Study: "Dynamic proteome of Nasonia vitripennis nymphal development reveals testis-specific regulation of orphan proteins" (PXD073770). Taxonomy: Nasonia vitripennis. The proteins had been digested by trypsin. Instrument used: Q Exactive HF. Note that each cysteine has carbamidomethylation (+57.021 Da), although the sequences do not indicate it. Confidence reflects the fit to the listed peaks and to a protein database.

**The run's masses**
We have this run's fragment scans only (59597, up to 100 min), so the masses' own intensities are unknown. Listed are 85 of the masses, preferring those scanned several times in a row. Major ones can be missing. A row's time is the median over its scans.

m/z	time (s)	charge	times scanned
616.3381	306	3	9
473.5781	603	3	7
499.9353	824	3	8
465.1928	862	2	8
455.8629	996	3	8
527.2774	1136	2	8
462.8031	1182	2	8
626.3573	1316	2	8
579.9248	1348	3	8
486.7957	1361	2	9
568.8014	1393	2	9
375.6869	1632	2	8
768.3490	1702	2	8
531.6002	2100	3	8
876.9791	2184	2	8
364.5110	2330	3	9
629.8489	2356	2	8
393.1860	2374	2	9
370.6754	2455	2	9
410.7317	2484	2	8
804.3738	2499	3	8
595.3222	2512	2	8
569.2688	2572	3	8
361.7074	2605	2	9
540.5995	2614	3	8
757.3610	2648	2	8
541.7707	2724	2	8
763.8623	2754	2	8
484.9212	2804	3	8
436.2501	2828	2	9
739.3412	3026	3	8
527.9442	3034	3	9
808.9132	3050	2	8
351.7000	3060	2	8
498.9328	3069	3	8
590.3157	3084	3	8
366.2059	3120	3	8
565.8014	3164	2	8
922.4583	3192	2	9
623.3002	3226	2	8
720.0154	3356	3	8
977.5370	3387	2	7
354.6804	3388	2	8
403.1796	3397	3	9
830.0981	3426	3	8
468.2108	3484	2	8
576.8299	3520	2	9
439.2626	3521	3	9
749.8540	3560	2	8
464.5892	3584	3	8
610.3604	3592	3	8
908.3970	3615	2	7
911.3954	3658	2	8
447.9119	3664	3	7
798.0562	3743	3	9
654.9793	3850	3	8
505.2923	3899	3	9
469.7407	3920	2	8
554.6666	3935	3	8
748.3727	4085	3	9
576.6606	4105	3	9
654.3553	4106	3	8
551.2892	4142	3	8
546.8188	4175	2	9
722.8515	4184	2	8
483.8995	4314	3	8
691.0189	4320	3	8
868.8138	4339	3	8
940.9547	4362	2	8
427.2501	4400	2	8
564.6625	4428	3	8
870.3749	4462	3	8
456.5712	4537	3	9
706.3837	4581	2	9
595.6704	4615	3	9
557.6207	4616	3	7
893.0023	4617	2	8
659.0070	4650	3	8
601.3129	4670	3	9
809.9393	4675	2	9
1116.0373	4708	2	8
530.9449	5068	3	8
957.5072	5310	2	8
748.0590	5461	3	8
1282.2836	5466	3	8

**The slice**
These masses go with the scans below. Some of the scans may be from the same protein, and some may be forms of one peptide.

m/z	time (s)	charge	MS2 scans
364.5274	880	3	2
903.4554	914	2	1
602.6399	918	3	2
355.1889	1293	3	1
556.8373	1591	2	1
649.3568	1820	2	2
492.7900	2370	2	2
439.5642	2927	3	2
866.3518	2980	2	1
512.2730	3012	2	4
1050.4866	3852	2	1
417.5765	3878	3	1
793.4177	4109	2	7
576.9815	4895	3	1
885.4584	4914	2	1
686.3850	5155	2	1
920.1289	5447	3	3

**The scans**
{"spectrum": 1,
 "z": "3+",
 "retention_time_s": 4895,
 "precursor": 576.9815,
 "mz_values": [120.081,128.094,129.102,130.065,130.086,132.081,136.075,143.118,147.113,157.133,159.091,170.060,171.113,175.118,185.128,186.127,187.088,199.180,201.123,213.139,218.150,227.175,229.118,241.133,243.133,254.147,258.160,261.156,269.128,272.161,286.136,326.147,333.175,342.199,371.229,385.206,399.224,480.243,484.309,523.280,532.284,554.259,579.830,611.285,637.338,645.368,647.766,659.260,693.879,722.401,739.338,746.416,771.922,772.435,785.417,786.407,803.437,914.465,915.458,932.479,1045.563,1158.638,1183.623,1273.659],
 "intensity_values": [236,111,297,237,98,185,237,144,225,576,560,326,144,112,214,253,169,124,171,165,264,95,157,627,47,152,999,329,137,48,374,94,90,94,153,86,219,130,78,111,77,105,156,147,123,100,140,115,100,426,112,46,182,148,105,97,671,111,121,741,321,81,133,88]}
Interpretation: WVGLDLLEGTIRDNK (0.99)
Marked peaks:
m/z 129.10: y1-H2O+
m/z 130.09: y1-NH3+
m/z 143.12: internal-GL-CO
m/z 147.11: y1+
m/z 159.09: Imm-W
m/z 171.11: internal-GL
m/z 199.18: internal-LL-CO
m/z 201.12: internal-LD-CO
m/z 227.18: internal-LL
m/z 229.12: internal-LD
m/z 243.13: internal-LE
m/z 258.16: a2+
m/z 261.16: y2+
m/z 272.16: internal-GTI
m/z 342.20: internal-LDL
m/z 385.21: internal-VGLD
m/z 399.22: internal-GLDL
m/z 523.28: y9++
m/z 532.28: y4+
m/z 579.83: y10++
m/z 637.34: y11++
m/z 645.37: y5+
m/z 693.88: y12++
m/z 722.40: y13++
m/z 746.42: y6+
m/z 771.92: y14++
m/z 785.42: y7-H2O+
m/z 786.41: y7-NH3+
m/z 803.44: y7+
m/z 914.47: y8-H2O+
m/z 915.46: y8-NH3+
m/z 932.48: y8+
m/z 1045.56: y9+
m/z 1158.64: y10+
m/z 1273.66: y11+

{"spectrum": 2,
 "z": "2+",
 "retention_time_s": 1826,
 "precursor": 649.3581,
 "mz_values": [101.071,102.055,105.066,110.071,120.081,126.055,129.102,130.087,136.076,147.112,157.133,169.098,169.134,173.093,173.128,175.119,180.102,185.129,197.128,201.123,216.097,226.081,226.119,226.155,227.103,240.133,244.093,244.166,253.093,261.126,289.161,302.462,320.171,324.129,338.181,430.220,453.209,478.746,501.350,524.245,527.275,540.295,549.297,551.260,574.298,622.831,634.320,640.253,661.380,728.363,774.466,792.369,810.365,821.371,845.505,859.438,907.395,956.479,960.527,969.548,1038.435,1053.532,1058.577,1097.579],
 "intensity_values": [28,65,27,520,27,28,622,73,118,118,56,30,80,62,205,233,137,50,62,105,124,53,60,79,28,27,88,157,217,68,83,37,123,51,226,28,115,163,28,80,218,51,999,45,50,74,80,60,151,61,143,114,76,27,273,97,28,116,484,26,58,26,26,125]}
Interpretation: SIHDALCVVKR (0.99)
Marked peaks:
m/z 110.07: Imm-H
m/z 157.13: internal-AL-CO
m/z 173.13: a2+
m/z 175.12: y1+
m/z 185.13: internal-AL
m/z 201.12: b2+
m/z 253.09: internal-HD
m/z 320.17: b3-H2O+
m/z 324.13: internal-HDA
m/z 338.18: b3+
m/z 453.21: b4+
m/z 501.35: y4+
m/z 524.25: b5+
m/z 540.30: y9-H2O++
m/z 549.30: y9++
m/z 661.38: y5+
m/z 774.47: y6+
m/z 845.51: y7+
m/z 960.53: y8+
m/z 1097.58: y9+

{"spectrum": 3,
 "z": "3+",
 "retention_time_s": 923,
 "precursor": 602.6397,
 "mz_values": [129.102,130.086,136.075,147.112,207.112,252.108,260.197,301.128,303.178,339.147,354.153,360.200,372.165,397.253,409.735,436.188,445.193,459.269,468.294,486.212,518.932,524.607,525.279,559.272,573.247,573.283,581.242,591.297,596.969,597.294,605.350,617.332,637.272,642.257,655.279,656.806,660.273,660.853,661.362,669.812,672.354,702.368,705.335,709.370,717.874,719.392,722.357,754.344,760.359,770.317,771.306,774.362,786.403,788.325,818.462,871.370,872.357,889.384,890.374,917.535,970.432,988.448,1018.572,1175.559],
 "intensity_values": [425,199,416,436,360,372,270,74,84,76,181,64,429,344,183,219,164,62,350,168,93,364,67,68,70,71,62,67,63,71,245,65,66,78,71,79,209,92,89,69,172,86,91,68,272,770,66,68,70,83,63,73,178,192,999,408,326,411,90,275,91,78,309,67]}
Interpretation: AYHNSSQTVVNHAHLK (0.99)
Marked peaks:
m/z 129.10: y1-H2O+
m/z 130.09: y1-NH3+
m/z 136.08: Imm-Y
m/z 147.11: y1+
m/z 207.11: a2+
m/z 252.11: internal-HN
m/z 260.20: y2+
m/z 301.13: internal-YH
m/z 303.18: y5++
m/z 354.15: b3-H2O+
m/z 360.20: y6++
m/z 372.17: b3+
m/z 397.25: y3+
m/z 409.74: y7++
m/z 436.19: b8-H2O++
m/z 445.19: b8++
m/z 459.27: y8++
m/z 468.29: y4+
m/z 486.21: b4+
m/z 524.61: y14+++
m/z 573.25: b5+
m/z 596.97: p-NH3+++
m/z 605.35: y5+
m/z 617.33: y11++
m/z 642.26: b6-H2O+
m/z 660.27: b6+
m/z 660.85: y12++
m/z 669.81: b12++
m/z 702.37: y6-NH3+
m/z 705.34: b13++
m/z 709.37: y13-NH3++
m/z 717.87: y13++
m/z 719.39: y6+
m/z 770.32: b7-H2O+
m/z 771.31: b7-NH3+
m/z 786.40: y14++
m/z 788.33: b7+
m/z 818.46: y7+
m/z 871.37: b8-H2O+
m/z 872.36: b8-NH3+
m/z 889.38: b8+
m/z 917.54: y8+
m/z 970.43: b9-H2O+
m/z 988.45: b9+
m/z 1018.57: y9+

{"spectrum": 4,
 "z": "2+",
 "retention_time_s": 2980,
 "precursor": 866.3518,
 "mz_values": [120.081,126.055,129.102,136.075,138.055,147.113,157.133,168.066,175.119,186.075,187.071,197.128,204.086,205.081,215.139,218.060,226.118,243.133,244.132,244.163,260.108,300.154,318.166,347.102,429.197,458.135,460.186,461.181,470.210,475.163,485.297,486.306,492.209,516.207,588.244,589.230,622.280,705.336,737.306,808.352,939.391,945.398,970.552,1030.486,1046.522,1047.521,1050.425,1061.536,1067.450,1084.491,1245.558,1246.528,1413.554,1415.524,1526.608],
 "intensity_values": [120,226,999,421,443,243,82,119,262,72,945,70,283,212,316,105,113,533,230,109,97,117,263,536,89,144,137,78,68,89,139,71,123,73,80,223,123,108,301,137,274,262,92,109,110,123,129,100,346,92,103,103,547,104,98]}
Interpretation: DKSYQDAMQCGELEG at M+1 (0.99)
Marked peaks:
m/z 136.08: Imm-Y
m/z 187.07: y2-H2O+
m/z 205.08: y2+
m/z 226.12: b2-H2O+
m/z 244.13: b2+
m/z 300.15: y3-H2O+
m/z 318.17: y3+
m/z 347.10: internal-CGE
m/z 429.20: y4-H2O+
m/z 460.19: internal-CGEL
m/z 475.16: internal-QCGE
m/z 622.28: b5+
m/z 737.31: b6+
m/z 808.35: b7+
m/z 939.39: b8+
m/z 1050.43: b9-NH3+
m/z 1067.45: b9+
m/z 1413.55: b12+
m/z 1526.61: b13+

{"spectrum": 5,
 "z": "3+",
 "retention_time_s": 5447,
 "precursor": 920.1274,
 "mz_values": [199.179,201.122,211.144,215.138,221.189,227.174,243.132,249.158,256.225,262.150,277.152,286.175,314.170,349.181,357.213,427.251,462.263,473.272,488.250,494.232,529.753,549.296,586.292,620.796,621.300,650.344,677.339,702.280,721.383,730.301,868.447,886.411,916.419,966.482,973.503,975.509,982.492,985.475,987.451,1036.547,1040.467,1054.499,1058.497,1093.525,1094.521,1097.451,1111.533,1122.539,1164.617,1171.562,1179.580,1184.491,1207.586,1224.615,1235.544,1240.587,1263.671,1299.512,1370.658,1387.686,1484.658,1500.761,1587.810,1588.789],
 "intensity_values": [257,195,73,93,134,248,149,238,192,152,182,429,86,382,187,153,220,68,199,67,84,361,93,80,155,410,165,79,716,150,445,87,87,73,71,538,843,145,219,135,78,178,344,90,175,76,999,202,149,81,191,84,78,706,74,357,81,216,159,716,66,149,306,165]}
Interpretation: SVVAGGGCVEAALSIYLENFATSLSSR (0.99)
Marked peaks:
m/z 201.12: internal-LS
m/z 215.14: internal-LE-CO
m/z 243.13: internal-LE
m/z 249.16: internal-IY-CO
m/z 262.15: y2+
m/z 277.15: internal-IY
m/z 286.18: b3+
m/z 349.18: y3+
m/z 357.21: b4+
m/z 462.26: y4+
m/z 549.30: y5+
m/z 650.34: y6+
m/z 721.38: y7+
m/z 868.45: y8+
m/z 916.42: b10+
m/z 982.49: y9+
m/z 987.45: b11+
m/z 1040.47: b12-H2O+
m/z 1058.50: b12+
m/z 1093.53: y10-H2O+
m/z 1111.53: y10+
m/z 1171.56: b13+
m/z 1207.59: y11-NH3+
m/z 1224.62: y11+
m/z 1240.59: b14-H2O+
m/z 1370.66: y12-NH3+
m/z 1387.69: y12+
m/z 1500.76: y13+

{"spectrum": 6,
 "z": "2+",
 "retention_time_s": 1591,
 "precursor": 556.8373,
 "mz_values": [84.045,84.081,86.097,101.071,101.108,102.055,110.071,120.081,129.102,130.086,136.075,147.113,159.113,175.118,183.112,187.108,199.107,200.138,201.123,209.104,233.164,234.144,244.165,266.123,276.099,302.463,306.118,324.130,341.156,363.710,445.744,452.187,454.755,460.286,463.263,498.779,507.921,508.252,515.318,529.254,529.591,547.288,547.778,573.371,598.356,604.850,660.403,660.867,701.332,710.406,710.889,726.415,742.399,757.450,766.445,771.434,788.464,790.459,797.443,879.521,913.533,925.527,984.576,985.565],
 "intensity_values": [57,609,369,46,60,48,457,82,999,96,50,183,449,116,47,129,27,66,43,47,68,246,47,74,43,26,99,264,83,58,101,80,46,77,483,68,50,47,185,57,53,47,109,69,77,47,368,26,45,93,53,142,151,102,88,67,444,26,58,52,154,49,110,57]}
Interpretation: KAGVLEPAISK (0.99)
Marked peaks:
m/z 84.05: Imm-E-H2O
m/z 84.08: Imm-K-NH3
m/z 86.10: Imm-L/I
m/z 101.11: a1+
m/z 102.06: Imm-E
m/z 129.10: y1-H2O+
m/z 130.09: y1-NH3+
m/z 147.11: y1+
m/z 183.11: b2-NH3+
m/z 200.14: b2+
m/z 234.14: y2+
m/z 515.32: y5+
m/z 598.36: b6+
m/z 757.45: y7+
m/z 766.45: b8+
m/z 879.52: b9+
m/z 913.53: y9+
m/z 984.58: y10+
Likely also present: DAHQSLLATR (2+), giving y1+ 175.12, b3+ 324.13, b4+ 452.19, y4+ 460.29, y5+ 573.37, y6+ 660.40, y7+ 788.46

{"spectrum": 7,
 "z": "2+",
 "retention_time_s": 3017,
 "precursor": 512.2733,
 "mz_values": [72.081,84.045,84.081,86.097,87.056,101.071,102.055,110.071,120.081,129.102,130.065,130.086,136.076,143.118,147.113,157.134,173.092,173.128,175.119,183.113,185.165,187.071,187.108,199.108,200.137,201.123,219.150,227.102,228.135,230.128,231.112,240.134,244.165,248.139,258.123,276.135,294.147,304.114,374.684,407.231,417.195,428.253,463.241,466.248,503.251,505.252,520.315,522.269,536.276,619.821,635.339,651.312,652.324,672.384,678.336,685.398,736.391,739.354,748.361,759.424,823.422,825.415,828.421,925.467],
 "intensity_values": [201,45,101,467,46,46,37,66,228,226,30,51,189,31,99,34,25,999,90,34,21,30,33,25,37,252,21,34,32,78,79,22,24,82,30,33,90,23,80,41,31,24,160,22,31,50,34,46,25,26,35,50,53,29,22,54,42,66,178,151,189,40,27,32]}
Interpretation: SLSTDLLM(+15.99)K (0.99)
Marked peaks:
m/z 84.08: Imm-K-NH3
m/z 86.10: Imm-L/I
m/z 129.10: y1-H2O+
m/z 130.09: y1-NH3+
m/z 147.11: y1+
m/z 173.13: a2+
m/z 183.11: b2-H2O+
m/z 201.12: b2+
m/z 276.14: y2-H2O+
m/z 294.15: y2+
m/z 304.11: internal-STD
m/z 407.23: y3+
m/z 417.20: internal-LSTD
m/z 520.32: y4+
m/z 635.34: y5+
m/z 736.39: y6+
m/z 759.42: y7-CH4SO+
m/z 823.42: y7+

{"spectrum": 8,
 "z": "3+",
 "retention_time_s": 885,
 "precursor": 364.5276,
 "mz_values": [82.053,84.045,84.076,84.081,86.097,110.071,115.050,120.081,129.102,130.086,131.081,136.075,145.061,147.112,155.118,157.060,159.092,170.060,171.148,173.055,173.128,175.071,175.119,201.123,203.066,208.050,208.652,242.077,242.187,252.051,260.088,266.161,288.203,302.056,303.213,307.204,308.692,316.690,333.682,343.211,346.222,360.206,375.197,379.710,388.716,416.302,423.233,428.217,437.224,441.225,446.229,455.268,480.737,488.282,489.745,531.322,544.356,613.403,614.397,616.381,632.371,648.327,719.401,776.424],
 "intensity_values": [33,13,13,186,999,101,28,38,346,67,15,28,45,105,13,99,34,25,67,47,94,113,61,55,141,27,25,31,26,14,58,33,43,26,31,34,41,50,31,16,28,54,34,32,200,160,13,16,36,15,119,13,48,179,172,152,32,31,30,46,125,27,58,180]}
Interpretation: LSDGSTDLRK (0.99)
Marked peaks:
m/z 84.08: Imm-K-NH3
m/z 86.10: Imm-L/I
m/z 129.10: y1-H2O+
m/z 130.09: y1-NH3+
m/z 145.06: internal-GS
m/z 147.11: y1+
m/z 173.06: internal-DG
m/z 173.13: a2+
m/z 175.07: internal-SD-CO
m/z 201.12: b2+
m/z 203.07: internal-SD
m/z 208.65: y3++
m/z 242.08: internal-SDG-H2O
m/z 260.09: internal-SDG
m/z 303.21: y2+
m/z 316.69: y5++
m/z 360.21: y6++
m/z 379.71: y7-H2O++
m/z 388.72: y7++
m/z 416.30: y3+
m/z 437.22: y8-H2O++
m/z 446.23: y8++
m/z 480.74: y9-H2O++
m/z 489.75: y9++
m/z 531.32: y4+
m/z 632.37: y5+
m/z 719.40: y6+
m/z 776.42: y7+

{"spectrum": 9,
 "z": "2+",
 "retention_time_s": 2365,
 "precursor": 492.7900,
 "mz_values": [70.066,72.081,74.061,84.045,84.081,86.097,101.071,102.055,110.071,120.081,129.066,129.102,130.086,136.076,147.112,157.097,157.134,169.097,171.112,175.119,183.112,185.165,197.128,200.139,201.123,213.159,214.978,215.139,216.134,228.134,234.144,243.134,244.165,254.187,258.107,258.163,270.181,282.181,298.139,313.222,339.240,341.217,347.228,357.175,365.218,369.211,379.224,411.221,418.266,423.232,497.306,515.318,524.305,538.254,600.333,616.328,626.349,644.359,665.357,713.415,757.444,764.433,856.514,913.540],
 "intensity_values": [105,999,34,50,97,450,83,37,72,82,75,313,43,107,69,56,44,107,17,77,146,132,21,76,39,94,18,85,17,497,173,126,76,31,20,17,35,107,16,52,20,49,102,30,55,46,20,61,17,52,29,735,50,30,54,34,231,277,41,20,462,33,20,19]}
Against scan 6, the neutral mass is about 128.09 Da lighter. Recurring here: scan 6's y1+, y2+, y5+, y7+ and y9+.
Interpretation: AGVLEPAISK (0.99)
Marked peaks:
m/z 70.07: Imm-P
m/z 72.08: Imm-V
m/z 84.05: Imm-E-H2O
m/z 84.08: Imm-K-NH3
m/z 86.10: Imm-L/I
m/z 101.07: a2+
m/z 102.06: Imm-E
m/z 129.07: b2+
m/z 129.10: y1-H2O+
m/z 130.09: y1-NH3+
m/z 147.11: y1+
m/z 157.10: internal-GV
m/z 169.10: internal-PA
m/z 183.11: internal-IS-H2O
m/z 185.17: internal-VL-CO
m/z 200.14: a3+
m/z 201.12: internal-IS
m/z 213.16: internal-VL
m/z 215.14: internal-LE-CO
m/z 216.13: y2-H2O+
m/z 228.13: b3+
m/z 234.14: y2+
m/z 243.13: internal-LE
m/z 258.16: y5++
m/z 270.18: internal-GVL
m/z 282.18: internal-PAI
m/z 298.14: internal-EPA
m/z 313.22: a4+
m/z 341.22: b4+
m/z 347.23: y3+
m/z 369.21: internal-PAIS
m/z 379.22: y7++
m/z 411.22: internal-LEPA
m/z 418.27: y4+
m/z 497.31: y5-H2O+
m/z 515.32: y5+
m/z 626.35: y6-H2O+
m/z 644.36: y6+
m/z 757.44: y7+
m/z 856.51: y8+
m/z 913.54: y9+
Likely also present: KPLPDNVIVQEPK (3+), giving y2+ 244.17, b3+ 339.24, y5+ 600.33, b6+ 665.36, y6+ 713.42, b7+ 764.43

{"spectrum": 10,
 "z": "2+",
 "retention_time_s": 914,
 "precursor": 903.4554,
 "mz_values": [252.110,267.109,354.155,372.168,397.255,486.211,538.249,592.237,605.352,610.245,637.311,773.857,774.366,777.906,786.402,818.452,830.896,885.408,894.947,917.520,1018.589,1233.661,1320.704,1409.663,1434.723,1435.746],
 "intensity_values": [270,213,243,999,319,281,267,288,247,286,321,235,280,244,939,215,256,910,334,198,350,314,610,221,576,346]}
The same neutral mass as scan 3, in a different charge state and at about the same time. The peaks in common include scan 3's b3+, b4+, y3+, y5+, y7+, y8+, y9+ and y14++.
Interpretation: AYHNSSQTVVNHAHLK (0.99)
Marked peaks:
m/z 252.11: internal-HN
m/z 354.16: b3-H2O+
m/z 372.17: b3+
m/z 397.26: y3+
m/z 486.21: b4+
m/z 605.35: y5+
m/z 773.86: b14++
m/z 777.91: y14-NH3++
m/z 786.40: y14++
m/z 818.45: y7+
m/z 894.95: p-NH3++
m/z 917.52: y8+
m/z 1018.59: y9+
m/z 1233.66: y11+
m/z 1320.70: y12+
m/z 1409.66: b13+
m/z 1434.72: y13+

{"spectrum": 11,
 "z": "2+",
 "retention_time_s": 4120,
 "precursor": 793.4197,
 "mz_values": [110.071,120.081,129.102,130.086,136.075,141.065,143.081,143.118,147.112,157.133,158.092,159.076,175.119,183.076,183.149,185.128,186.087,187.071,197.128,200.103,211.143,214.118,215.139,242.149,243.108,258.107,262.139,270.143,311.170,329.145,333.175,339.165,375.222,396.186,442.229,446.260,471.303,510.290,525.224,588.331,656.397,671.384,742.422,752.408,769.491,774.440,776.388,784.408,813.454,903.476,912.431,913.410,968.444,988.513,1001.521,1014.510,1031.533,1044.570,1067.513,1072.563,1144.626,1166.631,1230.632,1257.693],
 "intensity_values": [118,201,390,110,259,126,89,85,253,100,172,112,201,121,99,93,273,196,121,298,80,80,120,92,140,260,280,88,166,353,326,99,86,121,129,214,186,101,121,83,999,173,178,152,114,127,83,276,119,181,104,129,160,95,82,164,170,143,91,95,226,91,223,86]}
Interpretation: AQELLQESVNVLDK (0.90)
Marked peaks:
m/z 129.10: y1-H2O+
m/z 130.09: y1-NH3+
m/z 147.11: y1+
m/z 183.08: b2-NH3+
m/z 200.10: b2+
m/z 262.14: y2+
m/z 329.15: b3+
m/z 375.22: y3+
m/z 442.23: b4+
m/z 588.33: y5+
m/z 774.44: y7+
m/z 903.48: y8+
m/z 1014.51: y9-NH3+
m/z 1031.53: y9+
m/z 1144.63: y10+
m/z 1257.69: y11+
Likely also present: QGGLGEM(+15.99)QIPLLADK (2+), giving b2+ 186.09, b3+ 243.11, y3+ 333.18, y4+ 446.26, y6+ 656.40, y9+ 1044.57, y11+ 1230.63

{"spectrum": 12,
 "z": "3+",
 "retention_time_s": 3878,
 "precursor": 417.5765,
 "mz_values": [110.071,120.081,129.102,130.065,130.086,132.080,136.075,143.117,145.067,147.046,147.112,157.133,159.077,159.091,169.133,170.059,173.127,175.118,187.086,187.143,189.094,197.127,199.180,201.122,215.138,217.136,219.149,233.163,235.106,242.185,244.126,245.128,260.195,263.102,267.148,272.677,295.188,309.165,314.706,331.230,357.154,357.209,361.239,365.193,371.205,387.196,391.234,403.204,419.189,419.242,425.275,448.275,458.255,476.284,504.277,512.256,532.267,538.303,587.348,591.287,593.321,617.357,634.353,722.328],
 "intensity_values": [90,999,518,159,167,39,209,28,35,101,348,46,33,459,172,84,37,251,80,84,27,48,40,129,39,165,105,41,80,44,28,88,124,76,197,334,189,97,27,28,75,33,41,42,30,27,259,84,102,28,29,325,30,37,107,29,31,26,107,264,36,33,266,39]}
Interpretation: LKDFIWSTLK (0.99)
Marked peaks:
m/z 120.08: Imm-F
m/z 129.10: y1-H2O+
m/z 130.09: y1-NH3+
m/z 147.11: y1+
m/z 159.09: Imm-W
m/z 242.19: b2+
m/z 244.13: b4-NH3++
m/z 260.20: y2+
m/z 309.17: y5-NH3++
m/z 357.21: b3+
m/z 361.24: y3+
m/z 448.28: y4+
m/z 476.28: a4+
m/z 504.28: b4+
m/z 617.36: b5+
m/z 634.35: y5+

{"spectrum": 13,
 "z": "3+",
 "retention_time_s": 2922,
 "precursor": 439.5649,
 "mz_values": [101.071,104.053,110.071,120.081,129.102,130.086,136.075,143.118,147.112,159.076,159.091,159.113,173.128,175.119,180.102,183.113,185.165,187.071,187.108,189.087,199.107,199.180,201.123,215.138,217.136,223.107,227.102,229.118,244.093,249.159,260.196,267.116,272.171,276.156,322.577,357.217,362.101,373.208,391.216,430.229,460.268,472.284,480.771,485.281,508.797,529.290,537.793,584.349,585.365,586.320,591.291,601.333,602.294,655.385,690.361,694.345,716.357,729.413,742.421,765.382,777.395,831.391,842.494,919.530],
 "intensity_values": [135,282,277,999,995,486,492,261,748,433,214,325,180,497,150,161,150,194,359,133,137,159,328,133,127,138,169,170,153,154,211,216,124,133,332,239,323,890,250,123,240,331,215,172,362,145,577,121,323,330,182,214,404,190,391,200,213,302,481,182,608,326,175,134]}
Interpretation: IDDMIKLDPEK (0.99)
Marked peaks:
m/z 104.05: Imm-M
m/z 129.10: y1-H2O+
m/z 130.09: y1-NH3+
m/z 147.11: y1+
m/z 187.11: y3++
m/z 201.12: a2+
m/z 229.12: b2+
m/z 276.16: y2+
m/z 362.10: internal-DDM
m/z 373.21: y3+
m/z 602.29: y10++
m/z 716.36: b6+
m/z 729.41: y6+
m/z 842.49: y7+

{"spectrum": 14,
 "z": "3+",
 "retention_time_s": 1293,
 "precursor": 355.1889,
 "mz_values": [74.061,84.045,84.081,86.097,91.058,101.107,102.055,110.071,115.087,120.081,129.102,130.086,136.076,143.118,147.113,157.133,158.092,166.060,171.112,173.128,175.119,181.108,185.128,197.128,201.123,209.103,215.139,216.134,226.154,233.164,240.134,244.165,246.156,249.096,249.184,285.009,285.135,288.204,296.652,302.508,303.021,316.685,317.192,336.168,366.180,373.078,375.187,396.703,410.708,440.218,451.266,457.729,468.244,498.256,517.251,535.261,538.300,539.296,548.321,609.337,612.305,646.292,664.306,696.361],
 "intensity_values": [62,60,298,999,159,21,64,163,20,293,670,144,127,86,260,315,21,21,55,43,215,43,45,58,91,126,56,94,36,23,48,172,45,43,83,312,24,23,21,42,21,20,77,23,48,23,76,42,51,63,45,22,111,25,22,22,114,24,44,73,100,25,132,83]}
Interpretation: AISKEW(+31.99)AAR (0.75)
Marked peaks:
m/z 84.05: Imm-E-H2O
m/z 84.08: Imm-K-NH3
m/z 86.10: Imm-L/I
m/z 101.11: Imm-K
m/z 102.06: Imm-E
m/z 157.13: a2+
m/z 158.09: y1-NH3+
m/z 175.12: y1+
m/z 185.13: b2+
m/z 244.17: a3+
m/z 246.16: y2+
m/z 317.19: y3+
m/z 396.70: y6++
m/z 440.22: y7++
m/z 517.25: y4-H2O+
m/z 535.26: y4+
m/z 646.29: y5-H2O+
m/z 664.31: y5+

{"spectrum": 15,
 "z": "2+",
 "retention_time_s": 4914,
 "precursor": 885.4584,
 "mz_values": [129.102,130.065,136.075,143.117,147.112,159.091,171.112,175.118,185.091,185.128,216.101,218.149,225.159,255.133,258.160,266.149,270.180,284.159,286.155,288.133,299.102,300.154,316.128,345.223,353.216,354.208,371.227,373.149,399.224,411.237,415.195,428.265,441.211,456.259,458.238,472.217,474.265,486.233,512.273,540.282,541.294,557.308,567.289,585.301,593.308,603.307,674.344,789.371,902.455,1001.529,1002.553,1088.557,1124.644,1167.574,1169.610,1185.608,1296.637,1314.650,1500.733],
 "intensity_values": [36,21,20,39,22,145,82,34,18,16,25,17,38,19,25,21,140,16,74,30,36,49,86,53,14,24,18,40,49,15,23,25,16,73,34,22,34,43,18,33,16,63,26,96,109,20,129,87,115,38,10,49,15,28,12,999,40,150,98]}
Interpretation: GLVWEPSVLDAEEGIR (0.99)
Marked peaks:
m/z 143.12: a2+
m/z 159.09: Imm-W
m/z 171.11: b2+
m/z 175.12: y1+
m/z 185.09: internal-PS
m/z 258.16: internal-VW-CO
m/z 266.15: internal-PSV-H2O
m/z 270.18: b3+
m/z 284.16: internal-PSV
m/z 286.16: internal-VW
m/z 288.13: internal-WE-CO
m/z 300.15: internal-LDA
m/z 316.13: internal-WE
m/z 345.22: y3+
m/z 399.22: internal-VLDA
m/z 415.20: internal-VWE
m/z 428.27: a4+
m/z 456.26: b4+
m/z 474.27: y4+
m/z 512.27: internal-PSVLD
m/z 557.31: a5+
m/z 567.29: b5-H2O+
m/z 585.30: b5+
m/z 593.31: y11++
m/z 603.31: y5+
m/z 674.34: y6+
m/z 789.37: y7+
m/z 902.46: y8+
m/z 1001.53: y9+
m/z 1088.56: y10+
m/z 1185.61: y11+
m/z 1296.64: b12+
m/z 1314.65: y12+
m/z 1500.73: y13+

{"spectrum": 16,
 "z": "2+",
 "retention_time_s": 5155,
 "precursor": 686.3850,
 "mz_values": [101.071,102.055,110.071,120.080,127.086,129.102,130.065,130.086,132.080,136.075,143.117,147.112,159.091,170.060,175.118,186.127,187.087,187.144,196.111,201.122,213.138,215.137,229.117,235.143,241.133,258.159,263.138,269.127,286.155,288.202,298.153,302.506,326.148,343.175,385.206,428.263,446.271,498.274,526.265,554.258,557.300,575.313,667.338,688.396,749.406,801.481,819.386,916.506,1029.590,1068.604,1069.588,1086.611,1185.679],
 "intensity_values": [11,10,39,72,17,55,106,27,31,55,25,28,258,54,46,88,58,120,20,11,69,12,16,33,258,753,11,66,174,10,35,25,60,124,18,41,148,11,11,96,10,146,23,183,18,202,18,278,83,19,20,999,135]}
Against scan 1, this peptide measures about 357.17 Da lighter. Shifted by that mass: that scan's y4+ to 175.12 (y1+ here), y5+ to 288.20 (y2+ here), y7+ to 446.27 (y4+ here), y8+ to 575.31 (y5+ here), y9+ to 688.40 (y6+ here).
Interpretation: WVGLDLLEGTIR (0.99)
Marked peaks:
m/z 102.06: Imm-E
m/z 159.09: Imm-W
m/z 175.12: y1+
m/z 187.14: internal-TI-CO
m/z 201.12: internal-LD-CO
m/z 215.14: internal-TI
m/z 229.12: internal-LD
m/z 258.16: a2+
m/z 286.16: b2+
m/z 288.20: y2+
m/z 343.18: b3+
m/z 385.21: internal-VGLD
m/z 428.26: y4-H2O+
m/z 446.27: y4+
m/z 557.30: y5-H2O+
m/z 575.31: y5+
m/z 688.40: y6+
m/z 801.48: y7+
m/z 916.51: y8+
m/z 1029.59: y9+
m/z 1068.60: y10-H2O+
m/z 1069.59: y10-NH3+
m/z 1086.61: y10+
m/z 1185.68: y11+

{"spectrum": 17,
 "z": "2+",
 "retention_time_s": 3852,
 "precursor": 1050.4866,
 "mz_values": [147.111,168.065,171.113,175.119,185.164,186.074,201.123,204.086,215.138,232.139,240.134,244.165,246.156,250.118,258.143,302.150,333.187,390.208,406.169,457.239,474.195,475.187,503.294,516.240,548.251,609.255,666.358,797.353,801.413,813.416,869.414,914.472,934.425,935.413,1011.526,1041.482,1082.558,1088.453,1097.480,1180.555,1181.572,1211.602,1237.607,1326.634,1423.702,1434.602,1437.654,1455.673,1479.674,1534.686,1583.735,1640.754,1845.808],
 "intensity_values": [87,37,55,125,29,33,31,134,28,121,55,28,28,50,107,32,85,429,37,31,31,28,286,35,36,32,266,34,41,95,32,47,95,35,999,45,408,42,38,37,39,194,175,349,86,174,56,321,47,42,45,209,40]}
Interpretation: GISSNGQEDEAPTFYLGTGR at M+1 (0.99)
Marked peaks:
m/z 171.11: b2+
m/z 175.12: y1+
m/z 201.12: internal-IS
m/z 232.14: y2+
m/z 240.13: b3-H2O+
m/z 258.14: b3+
m/z 333.19: y3+
m/z 390.21: y4+
m/z 503.29: y5+
m/z 516.24: b6+
m/z 666.36: y6+
m/z 813.42: y7+
m/z 914.47: y8+
m/z 1011.53: y9+
m/z 1041.48: p-NH3++
m/z 1082.56: y10+
m/z 1088.45: b11+
m/z 1211.60: y11+
m/z 1326.63: y12+
m/z 1437.65: y13-H2O+
m/z 1455.67: y13+
m/z 1583.74: y14+
m/z 1640.75: y15+

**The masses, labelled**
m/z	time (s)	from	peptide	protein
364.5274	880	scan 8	LSDGSTDLRK	Citrate synthase (A0A7M7QBU2)
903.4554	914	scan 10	AYHNSSQTVVNHAHLK	T-complex protein 1 subunit alpha (A0A7M7G490)
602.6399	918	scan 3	AYHNSSQTVVNHAHLK	T-complex protein 1 subunit alpha (A0A7M7G490)
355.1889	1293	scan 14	AISKEW(+31.99)AAR (uncertain)	Citrate synthase (A0A7M7QBU2), if the peptide is right
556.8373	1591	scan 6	KAGVLEPAISK	T-complex protein 1 subunit alpha (A0A7M7G490)
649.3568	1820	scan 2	SIHDALCVVKR	T-complex protein 1 subunit alpha (A0A7M7G490)
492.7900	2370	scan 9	AGVLEPAISK	T-complex protein 1 subunit alpha (A0A7M7G490)
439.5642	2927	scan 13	IDDMIKLDPEK	T-complex protein 1 subunit alpha (A0A7M7G490)
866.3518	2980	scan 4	DKSYQDAMQCGELEG at M+1	T-complex protein 1 subunit alpha (A0A7M7G490)
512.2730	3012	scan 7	SLSTDLLM(+15.99)K	Citrate synthase (A0A7M7QBU2)
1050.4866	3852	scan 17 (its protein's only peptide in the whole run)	GISSNGQEDEAPTFYLGTGR at M+1	Cap-specific mRNA (nucleoside-2'-O-)-methyltransferase 1 (A0A7M7G8T8) (rests on one peptide)
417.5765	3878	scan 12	LKDFIWSTLK	Citrate synthase (A0A7M7QBU2)
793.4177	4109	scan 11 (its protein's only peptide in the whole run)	AQELLQESVNVLDK	Cap-specific mRNA (nucleoside-2'-O-)-methyltransferase 1 (A0A7M7G8T8) (rests on one peptide)
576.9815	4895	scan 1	WVGLDLLEGTIRDNK	T-complex protein 1 subunit alpha (A0A7M7G490)
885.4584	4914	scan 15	GLVWEPSVLDAEEGIR	Citrate synthase (A0A7M7QBU2)
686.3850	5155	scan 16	WVGLDLLEGTIR	T-complex protein 1 subunit alpha (A0A7M7G490)
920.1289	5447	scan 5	SVVAGGGCVEAALSIYLENFATSLSSR	T-complex protein 1 subunit alpha (A0A7M7G490)

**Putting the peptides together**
- Scans 1, 2, 3, 4, 5, 6, 9, 10, 13 and 16: 9 peptides of T-complex protein 1 subunit alpha (100115577, A0A7M7G490). These scans cover residues 394-404, 410-436, 472-513, 530-540 and 543-557 of its 557 residues.
- Scans 7, 8, 12 and 15: 4 peptides of Citrate synthase (A0A7M7QBU2). These scans cover residues 25-34, 76-91, 327-336 and 450-458 of its 463 residues. Scan 14 may belong here too.
- Scans 11 and 17: 2 peptides of Cap-specific mRNA (nucleoside-2'-O-)-methyltransferase 1 (A0A7M7G8T8). These scans cover residues 606-619 and 654-673 of its 893 residues.